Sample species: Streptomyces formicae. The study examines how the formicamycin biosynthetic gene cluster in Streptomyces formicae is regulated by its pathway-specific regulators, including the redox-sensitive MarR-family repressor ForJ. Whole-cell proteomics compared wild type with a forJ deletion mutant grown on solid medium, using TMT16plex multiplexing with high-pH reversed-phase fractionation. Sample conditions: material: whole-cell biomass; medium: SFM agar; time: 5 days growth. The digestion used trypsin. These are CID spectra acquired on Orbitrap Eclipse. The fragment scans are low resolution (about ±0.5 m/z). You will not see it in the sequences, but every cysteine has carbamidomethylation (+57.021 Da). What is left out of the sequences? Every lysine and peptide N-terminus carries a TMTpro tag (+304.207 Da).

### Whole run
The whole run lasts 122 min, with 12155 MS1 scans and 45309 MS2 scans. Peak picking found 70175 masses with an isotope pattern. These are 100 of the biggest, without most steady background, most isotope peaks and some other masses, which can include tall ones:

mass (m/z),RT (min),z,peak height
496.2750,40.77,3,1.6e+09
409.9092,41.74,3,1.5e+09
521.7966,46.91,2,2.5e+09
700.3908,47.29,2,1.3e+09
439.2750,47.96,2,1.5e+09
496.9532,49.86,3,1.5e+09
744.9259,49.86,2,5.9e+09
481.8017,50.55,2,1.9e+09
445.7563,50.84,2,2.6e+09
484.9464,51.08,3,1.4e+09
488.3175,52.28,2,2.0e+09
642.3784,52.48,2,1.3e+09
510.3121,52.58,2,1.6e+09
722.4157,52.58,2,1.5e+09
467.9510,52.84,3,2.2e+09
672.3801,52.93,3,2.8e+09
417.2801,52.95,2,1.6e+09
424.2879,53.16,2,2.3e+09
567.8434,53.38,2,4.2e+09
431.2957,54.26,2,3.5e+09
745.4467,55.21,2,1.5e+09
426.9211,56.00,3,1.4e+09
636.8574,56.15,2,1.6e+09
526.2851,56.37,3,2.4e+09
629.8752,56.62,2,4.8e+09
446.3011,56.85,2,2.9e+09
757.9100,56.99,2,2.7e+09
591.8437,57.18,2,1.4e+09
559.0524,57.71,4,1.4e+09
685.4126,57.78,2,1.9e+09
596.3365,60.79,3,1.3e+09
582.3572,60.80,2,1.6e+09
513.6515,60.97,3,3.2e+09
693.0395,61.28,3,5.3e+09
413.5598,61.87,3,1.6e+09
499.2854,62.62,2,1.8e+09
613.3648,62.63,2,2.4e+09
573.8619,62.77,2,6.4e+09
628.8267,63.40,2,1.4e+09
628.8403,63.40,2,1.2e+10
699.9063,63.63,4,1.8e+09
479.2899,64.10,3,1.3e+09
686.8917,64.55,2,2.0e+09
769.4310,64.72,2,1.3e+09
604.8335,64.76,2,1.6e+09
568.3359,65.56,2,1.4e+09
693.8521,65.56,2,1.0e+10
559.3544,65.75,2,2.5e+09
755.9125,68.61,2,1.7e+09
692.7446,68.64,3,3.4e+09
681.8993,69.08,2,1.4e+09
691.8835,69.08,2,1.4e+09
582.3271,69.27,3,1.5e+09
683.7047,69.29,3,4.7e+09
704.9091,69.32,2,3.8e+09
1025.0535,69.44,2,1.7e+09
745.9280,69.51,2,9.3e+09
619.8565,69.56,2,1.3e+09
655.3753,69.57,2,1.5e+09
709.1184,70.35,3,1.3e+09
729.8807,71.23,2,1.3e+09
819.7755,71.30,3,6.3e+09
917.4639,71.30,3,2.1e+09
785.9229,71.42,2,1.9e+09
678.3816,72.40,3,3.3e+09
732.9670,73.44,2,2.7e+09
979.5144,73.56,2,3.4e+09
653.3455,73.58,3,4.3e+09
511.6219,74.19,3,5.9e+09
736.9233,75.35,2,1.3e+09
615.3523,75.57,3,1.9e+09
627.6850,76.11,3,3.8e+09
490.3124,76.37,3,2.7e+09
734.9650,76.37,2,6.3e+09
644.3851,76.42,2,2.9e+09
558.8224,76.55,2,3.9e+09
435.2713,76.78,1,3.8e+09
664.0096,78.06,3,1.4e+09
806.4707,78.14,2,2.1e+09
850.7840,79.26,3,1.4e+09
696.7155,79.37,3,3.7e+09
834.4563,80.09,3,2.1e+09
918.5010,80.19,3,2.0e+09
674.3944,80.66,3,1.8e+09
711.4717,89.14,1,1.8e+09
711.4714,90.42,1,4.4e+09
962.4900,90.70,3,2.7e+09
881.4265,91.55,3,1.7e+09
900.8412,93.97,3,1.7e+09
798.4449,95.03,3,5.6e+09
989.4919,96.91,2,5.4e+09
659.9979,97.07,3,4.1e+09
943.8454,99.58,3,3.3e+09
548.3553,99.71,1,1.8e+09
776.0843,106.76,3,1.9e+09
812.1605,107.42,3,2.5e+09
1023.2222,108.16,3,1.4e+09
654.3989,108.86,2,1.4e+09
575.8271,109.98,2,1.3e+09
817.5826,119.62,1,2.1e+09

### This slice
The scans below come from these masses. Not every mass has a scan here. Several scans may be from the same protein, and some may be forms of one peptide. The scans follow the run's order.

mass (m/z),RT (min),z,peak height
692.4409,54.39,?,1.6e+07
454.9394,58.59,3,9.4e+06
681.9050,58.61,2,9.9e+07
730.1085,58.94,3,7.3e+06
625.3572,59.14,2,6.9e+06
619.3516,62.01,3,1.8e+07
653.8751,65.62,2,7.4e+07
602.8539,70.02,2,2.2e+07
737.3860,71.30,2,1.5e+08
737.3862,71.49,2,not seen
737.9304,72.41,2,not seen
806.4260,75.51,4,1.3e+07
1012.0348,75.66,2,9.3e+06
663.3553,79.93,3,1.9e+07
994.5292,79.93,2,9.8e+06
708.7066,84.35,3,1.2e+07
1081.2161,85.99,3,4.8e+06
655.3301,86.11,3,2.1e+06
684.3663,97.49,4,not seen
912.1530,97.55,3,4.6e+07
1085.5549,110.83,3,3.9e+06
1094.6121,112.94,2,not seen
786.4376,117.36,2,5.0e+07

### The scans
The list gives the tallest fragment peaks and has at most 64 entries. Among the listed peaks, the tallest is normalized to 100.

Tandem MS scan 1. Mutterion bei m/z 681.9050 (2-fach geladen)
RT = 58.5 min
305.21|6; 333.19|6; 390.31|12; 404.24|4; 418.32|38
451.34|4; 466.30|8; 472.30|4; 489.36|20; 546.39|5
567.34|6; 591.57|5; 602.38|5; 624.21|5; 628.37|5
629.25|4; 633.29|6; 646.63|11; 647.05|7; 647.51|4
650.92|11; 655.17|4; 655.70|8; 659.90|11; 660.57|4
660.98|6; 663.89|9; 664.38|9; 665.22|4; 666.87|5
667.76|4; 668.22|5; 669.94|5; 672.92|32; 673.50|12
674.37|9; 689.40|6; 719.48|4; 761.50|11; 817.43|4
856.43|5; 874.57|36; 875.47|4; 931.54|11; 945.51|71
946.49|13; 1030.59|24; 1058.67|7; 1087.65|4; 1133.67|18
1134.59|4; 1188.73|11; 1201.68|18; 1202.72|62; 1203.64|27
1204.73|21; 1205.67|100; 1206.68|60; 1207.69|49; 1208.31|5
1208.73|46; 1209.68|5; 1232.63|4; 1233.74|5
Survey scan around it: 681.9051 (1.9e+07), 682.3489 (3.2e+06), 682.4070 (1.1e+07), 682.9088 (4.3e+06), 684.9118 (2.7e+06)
Assigned peaks:
333.19  y3
602.38  y6
689.40  y7
817.43  y8
945.51  y10
418.32  b1
546.39  b3
761.50  b5
931.54  b7
1030.59  b8
1087.65  b9
1188.73  b10
390.31  a1
489.36  b2 or y5
874.57  y9 or b6
672.92  parent-H2O 2+
946.49  y10 isotope
Peptide candidates:
1. LAGQSLGVGTR (99%)
Protein: Cytoplasmic protein (KY5_3171, A0A291Q921)

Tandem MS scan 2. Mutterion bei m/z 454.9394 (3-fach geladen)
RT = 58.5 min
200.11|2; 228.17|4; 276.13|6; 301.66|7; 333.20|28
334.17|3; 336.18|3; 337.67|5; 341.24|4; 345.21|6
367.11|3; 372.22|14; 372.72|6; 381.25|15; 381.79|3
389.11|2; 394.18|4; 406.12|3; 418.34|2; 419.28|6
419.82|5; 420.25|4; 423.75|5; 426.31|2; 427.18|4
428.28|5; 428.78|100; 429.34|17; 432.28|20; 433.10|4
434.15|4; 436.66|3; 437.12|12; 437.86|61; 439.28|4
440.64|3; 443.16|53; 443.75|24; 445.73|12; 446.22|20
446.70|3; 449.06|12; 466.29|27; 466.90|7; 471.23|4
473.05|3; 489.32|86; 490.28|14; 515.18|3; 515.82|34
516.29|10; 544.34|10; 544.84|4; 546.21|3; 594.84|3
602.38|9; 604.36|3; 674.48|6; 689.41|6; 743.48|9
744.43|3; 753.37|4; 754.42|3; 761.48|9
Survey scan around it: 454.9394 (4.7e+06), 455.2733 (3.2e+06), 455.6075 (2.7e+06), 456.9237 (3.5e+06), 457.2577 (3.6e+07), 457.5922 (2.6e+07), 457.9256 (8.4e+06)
Same neutral mass as scan 1, at another charge and at about the same time. Shared peaks include that scan's b1, b5, y3, y6 and y7.
Assigned peaks:
276.13  y2
333.20  y3
432.28  y4
602.38  y6
301.66  y6 2+
689.41  y7
345.21  y7 2+
418.34  b1
674.48  b4
761.48  b5
381.25  b5 2+
466.29  b7 2+
515.82  b8 2+
544.34  b9 2+
743.48  b5-H2O
372.22  b5-H2O 2+
428.78  b6-H2O 2+ or y9-H2O 2+
437.86  y9 2+ or b6 2+
489.32  y5 or b2
449.06  parent-H2O 3+
433.10  y4 isotope
Peptide candidates:
1. LAGQSLGVGTR (99%)
Protein: Cytoplasmic protein (KY5_3171, A0A291Q921)

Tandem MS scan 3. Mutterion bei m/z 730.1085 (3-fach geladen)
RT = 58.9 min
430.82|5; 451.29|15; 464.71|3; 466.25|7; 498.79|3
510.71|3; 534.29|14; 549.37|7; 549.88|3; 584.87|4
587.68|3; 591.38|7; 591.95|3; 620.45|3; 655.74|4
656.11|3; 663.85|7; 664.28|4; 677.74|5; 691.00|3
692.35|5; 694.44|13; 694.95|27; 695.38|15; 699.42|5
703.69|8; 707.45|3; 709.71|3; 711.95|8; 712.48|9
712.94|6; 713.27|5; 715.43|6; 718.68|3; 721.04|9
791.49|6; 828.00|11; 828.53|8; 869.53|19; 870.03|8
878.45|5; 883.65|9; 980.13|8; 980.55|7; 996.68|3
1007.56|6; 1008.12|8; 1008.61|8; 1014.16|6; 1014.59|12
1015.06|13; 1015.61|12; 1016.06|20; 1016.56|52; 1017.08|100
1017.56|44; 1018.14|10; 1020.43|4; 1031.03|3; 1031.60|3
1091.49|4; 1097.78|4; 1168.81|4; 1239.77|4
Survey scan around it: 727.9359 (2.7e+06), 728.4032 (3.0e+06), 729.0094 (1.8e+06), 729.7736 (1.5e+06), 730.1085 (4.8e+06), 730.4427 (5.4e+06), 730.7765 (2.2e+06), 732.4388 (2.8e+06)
Assigned peaks:
451.29  y1
883.65  y2
996.68  y3
1097.78  y4
1168.81  y5
1239.77  y6
620.45  y6 2+
656.11  y7 2+
699.42  y8 2+
828.00  y11 2+
534.29  b2
591.38  b3
692.35  b4
791.49  b5
878.45  b6
1020.43  b8
1091.49  b9
869.53  b12 2+
Peptide candidates:
1. NDGTVSAAATLKK (99%)
Protein: Putative large secreted protein (KY5_1825, A0A291Q5T2)

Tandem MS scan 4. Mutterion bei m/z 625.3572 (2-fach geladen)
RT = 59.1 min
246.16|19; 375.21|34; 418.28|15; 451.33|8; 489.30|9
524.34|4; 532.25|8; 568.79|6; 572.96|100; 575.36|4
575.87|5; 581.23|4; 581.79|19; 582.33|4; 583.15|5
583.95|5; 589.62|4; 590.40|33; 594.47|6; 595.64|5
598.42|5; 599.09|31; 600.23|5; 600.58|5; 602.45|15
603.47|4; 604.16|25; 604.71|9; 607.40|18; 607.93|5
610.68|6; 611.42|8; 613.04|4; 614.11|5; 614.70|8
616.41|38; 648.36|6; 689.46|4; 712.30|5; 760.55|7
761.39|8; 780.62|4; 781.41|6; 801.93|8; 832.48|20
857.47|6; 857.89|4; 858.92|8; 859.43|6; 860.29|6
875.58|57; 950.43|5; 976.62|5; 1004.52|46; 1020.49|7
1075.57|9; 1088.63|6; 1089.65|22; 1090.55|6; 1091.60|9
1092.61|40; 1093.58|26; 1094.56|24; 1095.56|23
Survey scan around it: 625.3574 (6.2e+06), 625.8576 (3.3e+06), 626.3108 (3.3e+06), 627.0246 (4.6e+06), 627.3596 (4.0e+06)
Assigned peaks:
246.16  y2
375.21  y3
648.36  y6
761.39  y7
832.48  y8
418.28  b1
489.30  b2
602.45  b3
689.46  b4
760.55  b5
875.58  b6
1004.52  b7
1075.57  b8
857.47  b6-H2O
976.62  a7
616.41  parent-H2O 2+
603.47  b3 isotope
Peptide candidates:
1. LALSADEAR (99%)
Protein: Cytoplasmic protein (KY5_3171, A0A291Q921)

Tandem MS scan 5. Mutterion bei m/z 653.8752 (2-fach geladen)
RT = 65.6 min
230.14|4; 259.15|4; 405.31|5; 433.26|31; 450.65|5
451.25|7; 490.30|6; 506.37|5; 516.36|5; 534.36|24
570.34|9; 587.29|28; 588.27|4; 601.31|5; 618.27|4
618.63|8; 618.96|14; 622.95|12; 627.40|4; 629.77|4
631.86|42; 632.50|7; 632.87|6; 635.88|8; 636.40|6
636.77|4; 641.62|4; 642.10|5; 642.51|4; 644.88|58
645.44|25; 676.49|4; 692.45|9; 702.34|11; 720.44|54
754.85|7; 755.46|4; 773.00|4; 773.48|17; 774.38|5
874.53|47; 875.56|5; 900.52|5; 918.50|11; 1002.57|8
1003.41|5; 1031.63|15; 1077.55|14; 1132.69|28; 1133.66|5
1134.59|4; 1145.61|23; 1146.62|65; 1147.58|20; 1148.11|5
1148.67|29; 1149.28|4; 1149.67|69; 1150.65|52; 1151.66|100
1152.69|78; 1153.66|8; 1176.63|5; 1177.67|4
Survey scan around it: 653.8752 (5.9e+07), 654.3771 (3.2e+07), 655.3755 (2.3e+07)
Assigned peaks:
490.30  y4
587.29  y5
773.48  y6
874.53  y7
433.26  b1
534.36  b2
720.44  b3
918.50  b5
1031.63  b6
1132.69  b7
259.15  y2-NH3
570.34  y5-NH3
755.46  y6-H2O
516.36  b2-H2O
702.34  b3-H2O
900.52  b5-H2O
405.31  a1
506.37  a2
692.45  a3
644.88  parent-H2O 2+
588.27  y5 isotope
774.38  y6 isotope
875.56  y7 isotope
1133.66  b7 isotope
Peptide candidates:
1. QTWPTLTR (99%)
Protein: Peptidase S33 tripeptidyl aminopeptidase-like C-terminal domain-containing protein (KY5_5291c, A0A291QF19)

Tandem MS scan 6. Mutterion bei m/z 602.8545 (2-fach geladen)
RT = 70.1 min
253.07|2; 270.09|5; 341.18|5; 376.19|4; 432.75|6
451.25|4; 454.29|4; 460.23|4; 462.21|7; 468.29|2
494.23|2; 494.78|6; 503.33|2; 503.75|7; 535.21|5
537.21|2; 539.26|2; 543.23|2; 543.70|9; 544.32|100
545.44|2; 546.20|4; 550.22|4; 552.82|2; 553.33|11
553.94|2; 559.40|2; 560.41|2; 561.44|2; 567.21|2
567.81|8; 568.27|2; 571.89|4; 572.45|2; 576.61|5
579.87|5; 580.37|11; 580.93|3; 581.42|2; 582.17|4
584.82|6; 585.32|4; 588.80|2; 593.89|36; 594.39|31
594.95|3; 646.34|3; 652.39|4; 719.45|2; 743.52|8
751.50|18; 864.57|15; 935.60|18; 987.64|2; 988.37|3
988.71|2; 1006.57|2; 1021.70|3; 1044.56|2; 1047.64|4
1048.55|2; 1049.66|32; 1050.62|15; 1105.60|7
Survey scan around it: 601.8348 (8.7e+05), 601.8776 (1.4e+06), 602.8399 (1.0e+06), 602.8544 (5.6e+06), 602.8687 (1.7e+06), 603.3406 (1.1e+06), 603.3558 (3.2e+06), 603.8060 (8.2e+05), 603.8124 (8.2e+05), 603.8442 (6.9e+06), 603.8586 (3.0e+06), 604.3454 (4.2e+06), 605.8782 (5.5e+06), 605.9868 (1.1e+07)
Assigned peaks:
270.09  y2
341.18  y3
454.29  y4
553.33  y5
652.39  b3
751.50  b4
864.57  b5
935.60  b6
1049.66  b7
253.07  y2-NH3
1021.70  a7
593.89  parent-H2O 2+
1050.62  b7 isotope
Peptide candidates:
1. TVFVIANH (99%)
Protein: Putative large secreted protein (KY5_1825, A0A291Q5T2)

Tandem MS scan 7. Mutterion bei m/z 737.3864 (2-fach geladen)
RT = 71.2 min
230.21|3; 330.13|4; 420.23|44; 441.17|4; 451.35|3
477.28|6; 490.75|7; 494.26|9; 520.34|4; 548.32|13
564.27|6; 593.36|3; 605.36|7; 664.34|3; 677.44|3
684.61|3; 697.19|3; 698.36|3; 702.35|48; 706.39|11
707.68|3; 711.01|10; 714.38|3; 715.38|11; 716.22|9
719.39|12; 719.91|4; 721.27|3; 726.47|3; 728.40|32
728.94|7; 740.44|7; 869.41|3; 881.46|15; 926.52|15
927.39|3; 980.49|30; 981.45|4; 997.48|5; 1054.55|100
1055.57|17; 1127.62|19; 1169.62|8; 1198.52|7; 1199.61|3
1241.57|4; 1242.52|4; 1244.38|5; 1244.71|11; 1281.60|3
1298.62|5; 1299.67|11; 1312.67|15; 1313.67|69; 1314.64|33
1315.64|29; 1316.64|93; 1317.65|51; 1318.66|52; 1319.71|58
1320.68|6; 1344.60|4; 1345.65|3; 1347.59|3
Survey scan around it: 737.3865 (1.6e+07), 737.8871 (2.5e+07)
Assigned peaks:
494.26  y4
593.36  y5
740.44  y6
869.41  y7
926.52  y8
997.48  y9
1054.55  y10
420.23  b1
548.32  b3
605.36  b4
881.46  b6
980.49  b7
1127.62  b8
1198.52  b9
1299.67  b10
330.13  y3-NH3
1281.60  b10-H2O
520.34  a3
706.39  a5
728.40  parent-H2O 2+
927.39  y8 isotope
981.45  b7 isotope
1055.57  y10 isotope
1199.61  b9 isotope
Peptide candidates:
1. DGAGEFVFATR (99%)
Protein: Phenazine biosynthesis protein PhzF like (KY5_2291, A0A291Q6G4)

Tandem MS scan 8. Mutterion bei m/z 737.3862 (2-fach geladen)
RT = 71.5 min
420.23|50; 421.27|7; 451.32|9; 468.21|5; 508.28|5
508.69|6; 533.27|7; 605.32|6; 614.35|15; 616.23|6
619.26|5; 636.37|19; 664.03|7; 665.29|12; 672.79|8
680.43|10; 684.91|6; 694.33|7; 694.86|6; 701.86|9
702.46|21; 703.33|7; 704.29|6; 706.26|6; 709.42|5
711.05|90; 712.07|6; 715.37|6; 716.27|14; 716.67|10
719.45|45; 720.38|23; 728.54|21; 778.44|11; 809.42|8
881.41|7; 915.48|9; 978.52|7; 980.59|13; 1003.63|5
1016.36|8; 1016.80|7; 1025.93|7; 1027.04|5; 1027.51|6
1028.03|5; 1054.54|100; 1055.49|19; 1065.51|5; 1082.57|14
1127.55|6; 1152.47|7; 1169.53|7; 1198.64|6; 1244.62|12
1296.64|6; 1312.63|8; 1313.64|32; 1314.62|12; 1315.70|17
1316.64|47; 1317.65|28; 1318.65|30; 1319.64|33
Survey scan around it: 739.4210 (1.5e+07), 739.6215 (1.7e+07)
The same precursor as scan 7 and at about the same time. Recurring here: that scan's b1, b4, b6, b7, b8, b9 and y10.
Assigned peaks:
1054.54  y10
420.23  b1
605.32  b4
881.41  b6
980.59  b7
1127.55  b8
1198.64  b9
716.27  b5-H2O
728.54  parent-H2O 2+
421.27  b1 isotope
1055.49  y10 isotope
Peptide candidates:
1. DGAGEFVFATR (99%)
Protein: Phenazine biosynthesis protein PhzF like (KY5_2291, A0A291Q6G4)

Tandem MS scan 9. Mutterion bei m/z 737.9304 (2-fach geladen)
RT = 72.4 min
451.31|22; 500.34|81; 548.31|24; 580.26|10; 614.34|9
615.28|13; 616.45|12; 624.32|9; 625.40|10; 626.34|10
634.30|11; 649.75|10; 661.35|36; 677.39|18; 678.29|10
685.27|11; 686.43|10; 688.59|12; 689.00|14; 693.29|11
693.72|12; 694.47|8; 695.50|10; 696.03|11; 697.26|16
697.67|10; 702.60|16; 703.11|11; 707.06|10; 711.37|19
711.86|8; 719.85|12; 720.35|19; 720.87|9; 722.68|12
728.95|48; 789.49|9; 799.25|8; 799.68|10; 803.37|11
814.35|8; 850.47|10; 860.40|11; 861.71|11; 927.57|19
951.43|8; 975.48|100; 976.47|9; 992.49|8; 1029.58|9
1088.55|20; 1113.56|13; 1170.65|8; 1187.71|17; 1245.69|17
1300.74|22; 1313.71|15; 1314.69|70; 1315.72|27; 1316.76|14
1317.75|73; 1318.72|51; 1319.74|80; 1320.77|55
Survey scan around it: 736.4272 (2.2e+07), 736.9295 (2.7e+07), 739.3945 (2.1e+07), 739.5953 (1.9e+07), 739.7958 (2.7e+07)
Assigned peaks:
500.34  y4
615.28  y5
814.35  y8
927.57  y9
1113.56  y11
548.31  b3
661.35  b4
803.37  b6
860.40  b7
975.48  b8
1088.55  b9
1187.71  b10
1300.74  b11
1170.65  b10-NH3
728.95  parent-H2O 2+
976.47  b8 isotope
Peptide candidates:
1. GGEIAAGDLVLR (99%)
Protein: Putative CONSERVED INTEGRAL MEMBRANE PROTEIN (KY5_5300c, A0A291QFI4)

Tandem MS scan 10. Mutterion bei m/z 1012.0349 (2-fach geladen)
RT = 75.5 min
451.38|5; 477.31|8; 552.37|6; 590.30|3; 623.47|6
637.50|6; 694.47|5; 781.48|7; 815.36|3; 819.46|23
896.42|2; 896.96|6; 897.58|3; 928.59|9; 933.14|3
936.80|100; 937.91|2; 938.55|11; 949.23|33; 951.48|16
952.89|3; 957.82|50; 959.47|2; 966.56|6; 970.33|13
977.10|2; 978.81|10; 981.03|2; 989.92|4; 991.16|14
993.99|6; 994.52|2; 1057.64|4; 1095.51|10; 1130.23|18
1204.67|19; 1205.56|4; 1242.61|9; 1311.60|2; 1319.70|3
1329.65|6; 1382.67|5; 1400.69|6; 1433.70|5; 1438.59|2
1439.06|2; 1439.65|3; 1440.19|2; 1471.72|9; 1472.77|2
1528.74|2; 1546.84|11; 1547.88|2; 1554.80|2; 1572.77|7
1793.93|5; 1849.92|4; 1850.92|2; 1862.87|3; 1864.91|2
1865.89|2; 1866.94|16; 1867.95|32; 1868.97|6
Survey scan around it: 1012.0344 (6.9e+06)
Assigned peaks:
451.38  y1
552.37  y2
623.47  y3
694.47  y4
781.48  y5
928.59  y6
1057.64  y7
1204.67  y8
1319.70  y9
1433.70  y10
1546.84  y11
477.31  b2
590.30  b3
819.46  b5
966.56  b6
1095.51  b7
1242.61  b8
1329.65  b9
1400.69  b10
1471.72  b11
1572.77  b12
1528.74  y11-H2O
1311.60  b9-H2O
1382.67  b10-H2O
1554.80  b12-H2O
938.55  a6
1205.56  y8 isotope
1472.77  b11 isotope
1547.88  y11 isotope
Peptide candidates:
1. GDINDFEFSAATK (99%)
Protein: Putative large secreted protein (KY5_1825, A0A291Q5T2)

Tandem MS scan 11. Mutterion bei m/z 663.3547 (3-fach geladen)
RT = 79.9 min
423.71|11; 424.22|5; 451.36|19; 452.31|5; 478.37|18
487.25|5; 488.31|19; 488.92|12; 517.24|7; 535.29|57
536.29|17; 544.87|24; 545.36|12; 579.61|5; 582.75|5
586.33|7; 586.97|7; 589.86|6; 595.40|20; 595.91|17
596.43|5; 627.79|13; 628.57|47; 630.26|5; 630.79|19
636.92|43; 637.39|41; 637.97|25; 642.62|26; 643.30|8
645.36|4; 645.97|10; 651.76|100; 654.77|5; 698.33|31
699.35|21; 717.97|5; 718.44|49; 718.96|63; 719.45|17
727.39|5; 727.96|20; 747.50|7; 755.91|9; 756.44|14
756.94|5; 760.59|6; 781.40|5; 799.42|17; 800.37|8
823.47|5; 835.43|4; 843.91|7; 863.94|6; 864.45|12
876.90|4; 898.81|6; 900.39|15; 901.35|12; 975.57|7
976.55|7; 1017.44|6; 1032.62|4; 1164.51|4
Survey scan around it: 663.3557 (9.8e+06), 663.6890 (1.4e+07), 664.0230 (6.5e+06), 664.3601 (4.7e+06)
Assigned peaks:
478.37  y4
535.29  y5
698.33  y6
799.42  y7
900.39  y8
747.50  b4
975.57  b6
544.87  b7 2+
595.40  b8 2+
645.97  b9 2+
755.91  b11 2+
864.45  b13 2+
517.24  y5-H2O
781.40  y7-H2O
636.92  b9-H2O 2+
718.44  b10-H2O 2+
488.31  b6 2+ or b2-NH3
536.29  y5 isotope
800.37  y7 isotope
Peptide candidates:
1. TVELVEITTYGDTSR (90%)
Protein: Porphobilinogen deaminase (hemC, A0A291QCY4)

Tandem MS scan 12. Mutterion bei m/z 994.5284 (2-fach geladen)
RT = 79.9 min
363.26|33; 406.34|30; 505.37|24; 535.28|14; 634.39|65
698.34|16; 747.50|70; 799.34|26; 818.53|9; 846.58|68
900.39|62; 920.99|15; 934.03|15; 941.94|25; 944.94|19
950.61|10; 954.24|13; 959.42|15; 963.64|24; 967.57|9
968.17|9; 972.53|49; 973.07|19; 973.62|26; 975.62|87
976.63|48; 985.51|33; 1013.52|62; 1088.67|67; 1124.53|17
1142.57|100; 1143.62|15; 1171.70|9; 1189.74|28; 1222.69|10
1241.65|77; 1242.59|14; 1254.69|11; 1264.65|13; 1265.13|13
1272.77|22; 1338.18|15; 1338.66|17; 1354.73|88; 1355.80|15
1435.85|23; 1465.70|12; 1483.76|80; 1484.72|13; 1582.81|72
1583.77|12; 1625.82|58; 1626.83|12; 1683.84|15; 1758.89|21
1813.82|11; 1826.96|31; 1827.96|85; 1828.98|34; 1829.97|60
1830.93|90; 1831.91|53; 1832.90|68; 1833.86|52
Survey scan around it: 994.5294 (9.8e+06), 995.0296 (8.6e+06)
Same neutral mass as scan 11, at another charge and at about the same time. Shared peaks include scan 11's b4, b6, y5, y6, y7 and y8.
Assigned peaks:
363.26  y3
535.28  y5
698.34  y6
799.34  y7
900.39  y8
1013.52  y9
1142.57  y10
1241.65  y11
1354.73  y12
1483.76  y13
1582.81  y14
406.34  b1
505.37  b2
634.39  b3
747.50  b4
846.58  b5
975.62  b6
1088.67  b7
1189.74  b8
1625.82  b12
1813.82  b14
1124.53  y10-H2O
1465.70  y13-H2O
1171.70  b8-H2O
1272.77  b9-H2O
1435.85  b10-H2O
818.53  a5
985.51  parent-H2O 2+
976.63  b6 isotope
1143.62  y10 isotope
1242.59  y11 isotope
1355.80  y12 isotope
1484.72  y13 isotope
1583.77  y14 isotope
1626.83  b12 isotope
Peptide candidates:
1. TVELVEITTYGDTSR (99%)
Protein: Porphobilinogen deaminase (hemC, A0A291QCY4)

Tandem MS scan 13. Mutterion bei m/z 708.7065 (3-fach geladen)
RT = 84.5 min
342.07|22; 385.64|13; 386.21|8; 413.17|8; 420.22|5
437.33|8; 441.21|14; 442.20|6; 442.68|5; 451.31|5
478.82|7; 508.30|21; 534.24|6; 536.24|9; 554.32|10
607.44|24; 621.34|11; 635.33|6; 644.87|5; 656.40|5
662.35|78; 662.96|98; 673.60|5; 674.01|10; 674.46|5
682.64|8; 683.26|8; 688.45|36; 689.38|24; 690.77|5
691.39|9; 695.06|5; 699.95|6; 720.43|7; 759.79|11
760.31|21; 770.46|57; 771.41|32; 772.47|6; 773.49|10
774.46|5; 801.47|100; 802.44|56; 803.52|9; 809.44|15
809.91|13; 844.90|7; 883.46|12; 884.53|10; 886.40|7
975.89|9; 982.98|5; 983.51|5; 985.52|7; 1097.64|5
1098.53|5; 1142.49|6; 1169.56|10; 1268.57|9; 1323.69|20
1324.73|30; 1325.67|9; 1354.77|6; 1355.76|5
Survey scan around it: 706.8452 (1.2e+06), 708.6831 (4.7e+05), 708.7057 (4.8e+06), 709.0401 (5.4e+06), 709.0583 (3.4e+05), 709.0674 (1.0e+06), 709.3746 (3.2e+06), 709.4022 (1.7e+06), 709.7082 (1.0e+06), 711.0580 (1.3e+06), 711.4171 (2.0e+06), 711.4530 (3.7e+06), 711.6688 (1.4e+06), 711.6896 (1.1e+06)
Assigned peaks:
437.33  y3
536.24  y4
770.46  y6
385.64  y6 2+
883.46  y7
1097.64  y9
1323.69  y11
662.35  y11 2+
534.24  b3
688.45  b5
801.47  b6
1142.49  b9
621.34  b10 2+
1354.77  b11
975.89  b16 2+
656.40  y5-NH3
773.49  a6
771.41  y6 isotope
802.44  b6 isotope
1355.76  b11 isotope
Peptide candidates:
1. DGGPGIPEDVLPHVFDR (99%)
Protein: histidine kinase (KY5_5035c, A0A291QF18)

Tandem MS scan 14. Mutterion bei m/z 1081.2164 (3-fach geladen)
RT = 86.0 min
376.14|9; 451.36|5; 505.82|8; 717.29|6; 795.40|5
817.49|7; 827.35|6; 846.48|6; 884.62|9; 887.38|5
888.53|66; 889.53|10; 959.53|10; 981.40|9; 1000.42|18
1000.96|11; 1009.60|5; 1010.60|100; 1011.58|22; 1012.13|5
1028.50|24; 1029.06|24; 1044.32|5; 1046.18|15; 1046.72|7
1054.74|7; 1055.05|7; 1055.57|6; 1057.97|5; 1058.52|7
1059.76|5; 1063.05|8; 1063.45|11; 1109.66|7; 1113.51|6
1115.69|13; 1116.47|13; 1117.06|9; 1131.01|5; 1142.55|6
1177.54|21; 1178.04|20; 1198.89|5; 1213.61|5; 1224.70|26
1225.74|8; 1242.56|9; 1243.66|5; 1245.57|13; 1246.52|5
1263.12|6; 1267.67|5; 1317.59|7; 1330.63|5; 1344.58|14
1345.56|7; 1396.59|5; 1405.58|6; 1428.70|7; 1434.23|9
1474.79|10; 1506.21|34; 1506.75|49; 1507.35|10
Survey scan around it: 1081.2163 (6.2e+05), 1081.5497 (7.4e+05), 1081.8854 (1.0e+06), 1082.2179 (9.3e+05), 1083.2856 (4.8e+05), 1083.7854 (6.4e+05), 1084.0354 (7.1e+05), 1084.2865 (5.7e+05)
Assigned peaks:
451.36  y1
1010.60  y6
505.82  y6 2+
1109.66  y7
1224.70  y8
1177.54  y18 2+
376.14  b1
817.49  b6
888.53  b7
1113.51  b10
1242.56  b11
1428.70  b12
1009.60  b17 2+
1057.97  b18-H2O 2+
1000.42  y14 2+ or b17-H2O 2+
889.53  b7 isotope
1011.58  y6 isotope
1225.74  y8 isotope
1243.66  b11 isotope
Peptide candidates:
1. APEGGTAPGAEWQCSTLDVPLDYAK (90%)
Protein: Peptidase S33 tripeptidyl aminopeptidase-like C-terminal domain-containing protein (KY5_5291c, A0A291QF19)

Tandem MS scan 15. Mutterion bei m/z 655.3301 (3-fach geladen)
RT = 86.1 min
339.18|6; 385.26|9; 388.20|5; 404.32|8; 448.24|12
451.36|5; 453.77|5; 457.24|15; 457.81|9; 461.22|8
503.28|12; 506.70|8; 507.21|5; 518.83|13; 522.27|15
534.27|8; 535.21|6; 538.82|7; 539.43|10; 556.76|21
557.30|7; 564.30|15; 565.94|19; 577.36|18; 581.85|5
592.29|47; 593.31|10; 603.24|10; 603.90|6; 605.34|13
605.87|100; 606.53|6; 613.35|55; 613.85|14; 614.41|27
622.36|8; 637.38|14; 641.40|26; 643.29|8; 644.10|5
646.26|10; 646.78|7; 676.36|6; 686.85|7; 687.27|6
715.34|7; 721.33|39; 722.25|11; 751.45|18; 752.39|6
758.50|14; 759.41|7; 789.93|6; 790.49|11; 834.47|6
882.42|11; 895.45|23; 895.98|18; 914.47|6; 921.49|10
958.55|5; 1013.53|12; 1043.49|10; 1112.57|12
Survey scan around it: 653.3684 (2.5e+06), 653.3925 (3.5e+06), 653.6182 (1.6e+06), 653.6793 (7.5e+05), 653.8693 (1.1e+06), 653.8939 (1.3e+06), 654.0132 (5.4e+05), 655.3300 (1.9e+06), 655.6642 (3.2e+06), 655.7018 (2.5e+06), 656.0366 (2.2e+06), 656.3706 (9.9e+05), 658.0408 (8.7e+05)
Assigned peaks:
388.20  y3
592.29  y5
721.33  y6
834.47  y7
921.49  y8
751.45  b4
914.47  b5
1043.49  b6
565.94  b7 2+
622.36  b8 2+
686.85  b9 2+
715.34  b10 2+
895.45  b13 2+
1112.57  b7-H2O
556.76  b7-H2O 2+
613.35  b8-H2O 2+
593.31  y5 isotope
722.25  y6 isotope
752.39  b4 isotope
Peptide candidates:
1. ALDFYESLEGM(+15.99)NVR (99%)
Protein: Putative large secreted protein (KY5_1825, A0A291Q5T2)

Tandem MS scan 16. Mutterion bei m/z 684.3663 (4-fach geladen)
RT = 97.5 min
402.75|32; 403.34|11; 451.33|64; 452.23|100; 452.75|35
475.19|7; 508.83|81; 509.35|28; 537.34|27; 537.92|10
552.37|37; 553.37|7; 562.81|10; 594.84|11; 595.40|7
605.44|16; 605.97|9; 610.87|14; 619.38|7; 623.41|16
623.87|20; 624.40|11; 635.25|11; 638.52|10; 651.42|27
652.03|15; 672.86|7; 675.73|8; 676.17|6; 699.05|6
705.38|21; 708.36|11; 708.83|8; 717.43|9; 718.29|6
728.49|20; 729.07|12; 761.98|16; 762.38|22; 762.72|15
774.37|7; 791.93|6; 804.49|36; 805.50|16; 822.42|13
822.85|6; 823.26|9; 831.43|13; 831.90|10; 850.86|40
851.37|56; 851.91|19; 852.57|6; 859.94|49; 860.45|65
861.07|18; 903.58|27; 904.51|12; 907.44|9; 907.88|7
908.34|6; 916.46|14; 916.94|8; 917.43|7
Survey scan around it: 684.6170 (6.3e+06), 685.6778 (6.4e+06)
Against scan 10, the neutral mass is about 711.38 Da heavier. Shared peaks include that scan's y1, y2 and y3.
Assigned peaks:
451.33  y1
552.37  y2
623.41  y3
717.43  y10 2+
774.37  y11 2+
831.43  y12 2+
859.94  y13 2+
916.46  y14 2+
705.38  b4
804.49  b5
903.58  b6
651.42  b10 2+
605.44  y3-H2O
708.36  b11 2+ or y10-H2O 2+
553.37  y2 isotope
805.50  b5 isotope
904.51  b6 isotope
Peptide candidates:
1. DADVVVLGDINDFEFSAATK (99%)
Protein: Putative large secreted protein (KY5_1825, A0A291Q5T2)

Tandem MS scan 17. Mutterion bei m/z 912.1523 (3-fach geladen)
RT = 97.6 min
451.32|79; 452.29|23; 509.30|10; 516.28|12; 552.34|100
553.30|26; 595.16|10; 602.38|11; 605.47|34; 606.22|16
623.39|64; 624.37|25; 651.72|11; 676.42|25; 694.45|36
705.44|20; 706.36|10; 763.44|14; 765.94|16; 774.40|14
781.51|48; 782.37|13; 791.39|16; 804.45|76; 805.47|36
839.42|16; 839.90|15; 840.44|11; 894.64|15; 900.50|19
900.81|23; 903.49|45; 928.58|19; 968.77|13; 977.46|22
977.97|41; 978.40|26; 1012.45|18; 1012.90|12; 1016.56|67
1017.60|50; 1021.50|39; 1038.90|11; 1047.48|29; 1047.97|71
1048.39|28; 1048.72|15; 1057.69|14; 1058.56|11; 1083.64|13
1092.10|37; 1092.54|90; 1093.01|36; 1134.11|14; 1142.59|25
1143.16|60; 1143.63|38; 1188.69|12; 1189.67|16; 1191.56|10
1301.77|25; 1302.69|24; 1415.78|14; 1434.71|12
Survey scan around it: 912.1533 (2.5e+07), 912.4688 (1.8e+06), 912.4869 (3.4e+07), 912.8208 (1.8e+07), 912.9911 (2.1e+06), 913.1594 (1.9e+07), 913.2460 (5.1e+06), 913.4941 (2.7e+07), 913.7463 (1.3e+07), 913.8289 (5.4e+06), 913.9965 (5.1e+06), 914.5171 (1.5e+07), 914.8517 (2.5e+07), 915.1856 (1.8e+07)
Same neutral mass as scan 16, in a different charge state and at about the same time. Recurring here: that scan's b4, b5, b6, y1, y2, y3 and y11 2+.
Assigned peaks:
451.32  y1
552.34  y2
623.39  y3
694.45  y4
781.51  y5
928.58  y6
1057.69  y7
774.40  y11 2+
606.22  b3
705.44  b4
804.45  b5
903.49  b6
1016.56  b7
1188.69  b9
1301.77  b10
1415.78  b11
765.94  b12 2+
839.42  b13 2+
977.97  b15 2+
1021.50  b16 2+
1092.54  b18 2+
1142.59  b19 2+
676.42  y4-H2O
763.44  y5-H2O
1047.48  b17-H2O 2+
452.29  y1 isotope
553.30  y2 isotope
624.37  y3 isotope
706.36  b4 isotope
782.37  y5 isotope
805.47  b5 isotope
1017.60  b7 isotope
1058.56  y7 isotope
Peptide candidates:
1. DADVVVLGDINDFEFSAATK (99%)
Protein: Putative large secreted protein (KY5_1825, A0A291Q5T2)

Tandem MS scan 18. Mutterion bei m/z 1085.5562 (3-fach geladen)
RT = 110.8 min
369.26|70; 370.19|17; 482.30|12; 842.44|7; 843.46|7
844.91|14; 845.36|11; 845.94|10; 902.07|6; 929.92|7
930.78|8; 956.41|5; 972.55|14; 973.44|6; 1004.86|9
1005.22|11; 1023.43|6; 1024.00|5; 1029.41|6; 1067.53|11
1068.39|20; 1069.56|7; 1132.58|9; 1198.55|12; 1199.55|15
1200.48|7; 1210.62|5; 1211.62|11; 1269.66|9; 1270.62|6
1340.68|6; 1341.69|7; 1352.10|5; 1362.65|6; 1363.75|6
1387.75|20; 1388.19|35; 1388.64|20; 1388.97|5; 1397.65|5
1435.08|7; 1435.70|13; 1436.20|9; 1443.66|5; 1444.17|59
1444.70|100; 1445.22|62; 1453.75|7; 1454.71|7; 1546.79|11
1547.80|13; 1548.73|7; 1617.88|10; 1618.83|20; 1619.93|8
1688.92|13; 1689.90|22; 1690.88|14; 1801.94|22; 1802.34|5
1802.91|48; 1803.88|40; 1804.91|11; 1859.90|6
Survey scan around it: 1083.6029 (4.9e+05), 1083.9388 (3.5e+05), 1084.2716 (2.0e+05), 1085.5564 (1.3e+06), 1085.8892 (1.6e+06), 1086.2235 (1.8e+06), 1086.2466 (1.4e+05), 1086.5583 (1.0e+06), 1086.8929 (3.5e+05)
Assigned peaks:
369.26  y3
482.30  y4
1210.62  y12
1453.75  y14
1132.58  b9
1362.65  b11
1546.79  b13
1617.88  b14
1688.92  b15
844.91  b15 2+
1801.94  b16
929.92  b17 2+
1444.17  b27 2+
1435.70  y14-H2O
370.19  y3 isotope
1363.75  b11 isotope
1454.71  y14 isotope
1547.80  b13 isotope
Peptide candidates:
1. VEAAAGDDVTEALAALGWGADELDGALPPR (90%)
Protein: Phenazine biosynthesis protein PhzF like (KY5_2291, A0A291Q6G4)

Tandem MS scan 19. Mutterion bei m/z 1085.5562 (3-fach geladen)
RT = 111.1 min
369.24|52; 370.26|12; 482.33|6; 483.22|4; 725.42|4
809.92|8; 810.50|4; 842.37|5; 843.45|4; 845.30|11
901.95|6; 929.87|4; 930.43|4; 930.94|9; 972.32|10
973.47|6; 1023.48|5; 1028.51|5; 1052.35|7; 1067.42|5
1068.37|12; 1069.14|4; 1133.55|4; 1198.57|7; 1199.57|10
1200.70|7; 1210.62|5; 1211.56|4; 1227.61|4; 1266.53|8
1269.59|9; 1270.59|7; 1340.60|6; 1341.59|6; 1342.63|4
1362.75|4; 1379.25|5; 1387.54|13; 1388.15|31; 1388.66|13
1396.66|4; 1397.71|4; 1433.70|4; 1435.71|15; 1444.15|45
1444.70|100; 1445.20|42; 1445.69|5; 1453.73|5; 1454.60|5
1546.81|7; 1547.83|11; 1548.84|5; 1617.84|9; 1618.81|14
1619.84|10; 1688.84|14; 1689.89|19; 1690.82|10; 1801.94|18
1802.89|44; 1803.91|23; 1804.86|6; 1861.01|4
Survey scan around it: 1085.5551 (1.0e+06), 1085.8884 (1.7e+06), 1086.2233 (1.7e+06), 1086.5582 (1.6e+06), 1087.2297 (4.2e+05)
The same precursor as scan 18 and at about the same time. Recurring here: that scan's b15, b15 2+, b16, b27 2+, y3, y4, y12 and y14.
Assigned peaks:
369.24  y3
482.33  y4
725.42  y7
1210.62  y12
1396.66  y13
1453.73  y14
1362.75  b11
1433.70  b12
1546.81  b13
1617.84  b14
1688.84  b15
845.30  b15 2+
1801.94  b16
1387.54  b26 2+
1444.15  b27 2+
1435.71  y14-H2O
810.50  y16-H2O 2+
370.26  y3 isotope
1211.56  y12 isotope
1397.71  y13 isotope
1454.60  y14 isotope
Peptide candidates:
1. VEAAAGDDVTEALAALGWGADELDGALPPR (90%)
Protein: Phenazine biosynthesis protein PhzF like (KY5_2291, A0A291Q6G4)

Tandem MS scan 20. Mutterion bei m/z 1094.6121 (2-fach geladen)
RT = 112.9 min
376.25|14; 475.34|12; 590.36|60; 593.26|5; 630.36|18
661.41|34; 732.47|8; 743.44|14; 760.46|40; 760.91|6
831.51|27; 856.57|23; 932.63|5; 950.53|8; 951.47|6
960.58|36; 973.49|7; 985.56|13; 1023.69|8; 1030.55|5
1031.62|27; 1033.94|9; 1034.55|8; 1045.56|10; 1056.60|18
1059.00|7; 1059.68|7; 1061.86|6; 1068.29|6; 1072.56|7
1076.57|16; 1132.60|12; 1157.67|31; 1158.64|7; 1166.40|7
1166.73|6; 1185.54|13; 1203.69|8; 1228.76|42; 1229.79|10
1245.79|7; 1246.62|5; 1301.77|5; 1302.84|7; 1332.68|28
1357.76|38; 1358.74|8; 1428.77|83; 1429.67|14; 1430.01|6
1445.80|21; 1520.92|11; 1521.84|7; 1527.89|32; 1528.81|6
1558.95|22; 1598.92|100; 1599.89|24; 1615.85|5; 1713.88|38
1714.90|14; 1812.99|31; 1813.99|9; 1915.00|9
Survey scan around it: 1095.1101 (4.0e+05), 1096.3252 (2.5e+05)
Assigned peaks:
630.36  y6
743.44  y7
856.57  y8
985.56  y9
1056.60  y10
1157.67  y11
1228.76  y12
1357.76  y13
1428.77  y14
1527.89  y15
1598.92  y16
1713.88  y17
1812.99  y18
376.25  b1
475.34  b2
590.36  b3
661.41  b4
760.46  b5
831.51  b6
960.58  b7
1031.62  b8
1132.60  b9
1203.69  b10
1332.68  b11
1445.80  b12
1558.95  b13
1615.85  b14
1915.00  b17
1185.54  b10-H2O
732.47  a5
932.63  a7
1158.64  y11 isotope
1229.79  y12 isotope
1358.74  y13 isotope
1429.67  y14 isotope
1528.81  y15 isotope
1599.89  y16 isotope
1714.90  y17 isotope
1813.99  y18 isotope
Peptide candidates:
1. AVDAVAEATAELLGGIEVR (99%)
Protein: DUF2277 domain-containing protein (KY5_2421c, A0A291Q6V1)

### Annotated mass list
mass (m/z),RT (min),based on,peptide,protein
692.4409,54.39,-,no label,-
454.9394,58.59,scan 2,LAGQSLGVGTR,Cytoplasmic protein (A0A291Q921)
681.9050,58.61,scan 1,LAGQSLGVGTR,Cytoplasmic protein (A0A291Q921)
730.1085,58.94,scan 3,NDGTVSAAATLKK,Putative large secreted protein (A0A291Q5T2)
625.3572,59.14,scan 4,LALSADEAR,Cytoplasmic protein (A0A291Q921)
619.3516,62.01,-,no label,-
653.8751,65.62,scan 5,QTWPTLTR,Peptidase S33 tripeptidyl aminopeptidase-like C-terminal domain-containing protein (A0A291QF19)
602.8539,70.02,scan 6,TVFVIANH,Putative large secreted protein (A0A291Q5T2)
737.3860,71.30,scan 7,DGAGEFVFATR,Phenazine biosynthesis protein PhzF like (A0A291Q6G4)
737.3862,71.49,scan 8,DGAGEFVFATR,Phenazine biosynthesis protein PhzF like (A0A291Q6G4)
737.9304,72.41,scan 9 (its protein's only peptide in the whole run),GGEIAAGDLVLR,Putative CONSERVED INTEGRAL MEMBRANE PROTEIN (A0A291QFI4) (rests on one peptide)
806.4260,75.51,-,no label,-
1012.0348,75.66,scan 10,GDINDFEFSAATK,Putative large secreted protein (A0A291Q5T2)
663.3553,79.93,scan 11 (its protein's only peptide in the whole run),TVELVEITTYGDTSR,hemC (rests on one peptide)
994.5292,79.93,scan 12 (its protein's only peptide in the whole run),TVELVEITTYGDTSR,hemC (rests on one peptide)
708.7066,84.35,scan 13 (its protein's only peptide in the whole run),DGGPGIPEDVLPHVFDR,histidine kinase (A0A291QF18) (rests on one peptide)
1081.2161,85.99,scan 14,APEGGTAPGAEWQCSTLDVPLDYAK,Peptidase S33 tripeptidyl aminopeptidase-like C-terminal domain-containing protein (A0A291QF19)
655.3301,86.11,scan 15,ALDFYESLEGM(+15.99)NVR,Putative large secreted protein (A0A291Q5T2)
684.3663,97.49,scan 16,DADVVVLGDINDFEFSAATK,Putative large secreted protein (A0A291Q5T2)
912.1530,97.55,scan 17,DADVVVLGDINDFEFSAATK,Putative large secreted protein (A0A291Q5T2)
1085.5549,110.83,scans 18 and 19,VEAAAGDDVTEALAALGWGADELDGALPPR,Phenazine biosynthesis protein PhzF like (A0A291Q6G4)
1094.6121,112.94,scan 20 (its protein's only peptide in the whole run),AVDAVAEATAELLGGIEVR,DUF2277 domain-containing protein (A0A291Q6V1) (rests on one peptide)
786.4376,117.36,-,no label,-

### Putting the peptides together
- Scans 1, 2 and 4: 2 peptides of Cytoplasmic protein (KY5_3171, A0A291Q921). These scans cover residues 9-17 and 219-229 of its 395 residues.
- Scans 3, 6, 10, 15, 16 and 17: 5 peptides of Putative large secreted protein (KY5_1825, A0A291Q5T2). These scans cover residues 184-197, 357-369, 469-476 and 521-540 of its 612 residues.
- Scans 5 and 14: 2 peptides of Peptidase S33 tripeptidyl aminopeptidase-like C-terminal domain-containing protein (KY5_5291c, A0A291QF19). These scans cover residues 74-98 and 347-354 of its 525 residues.
- Scans 7, 8, 18 and 19: 2 peptides of Phenazine biosynthesis protein PhzF like (KY5_2291, A0A291Q6G4). These scans cover residues 101-111 and 137-166 of its 294 residues.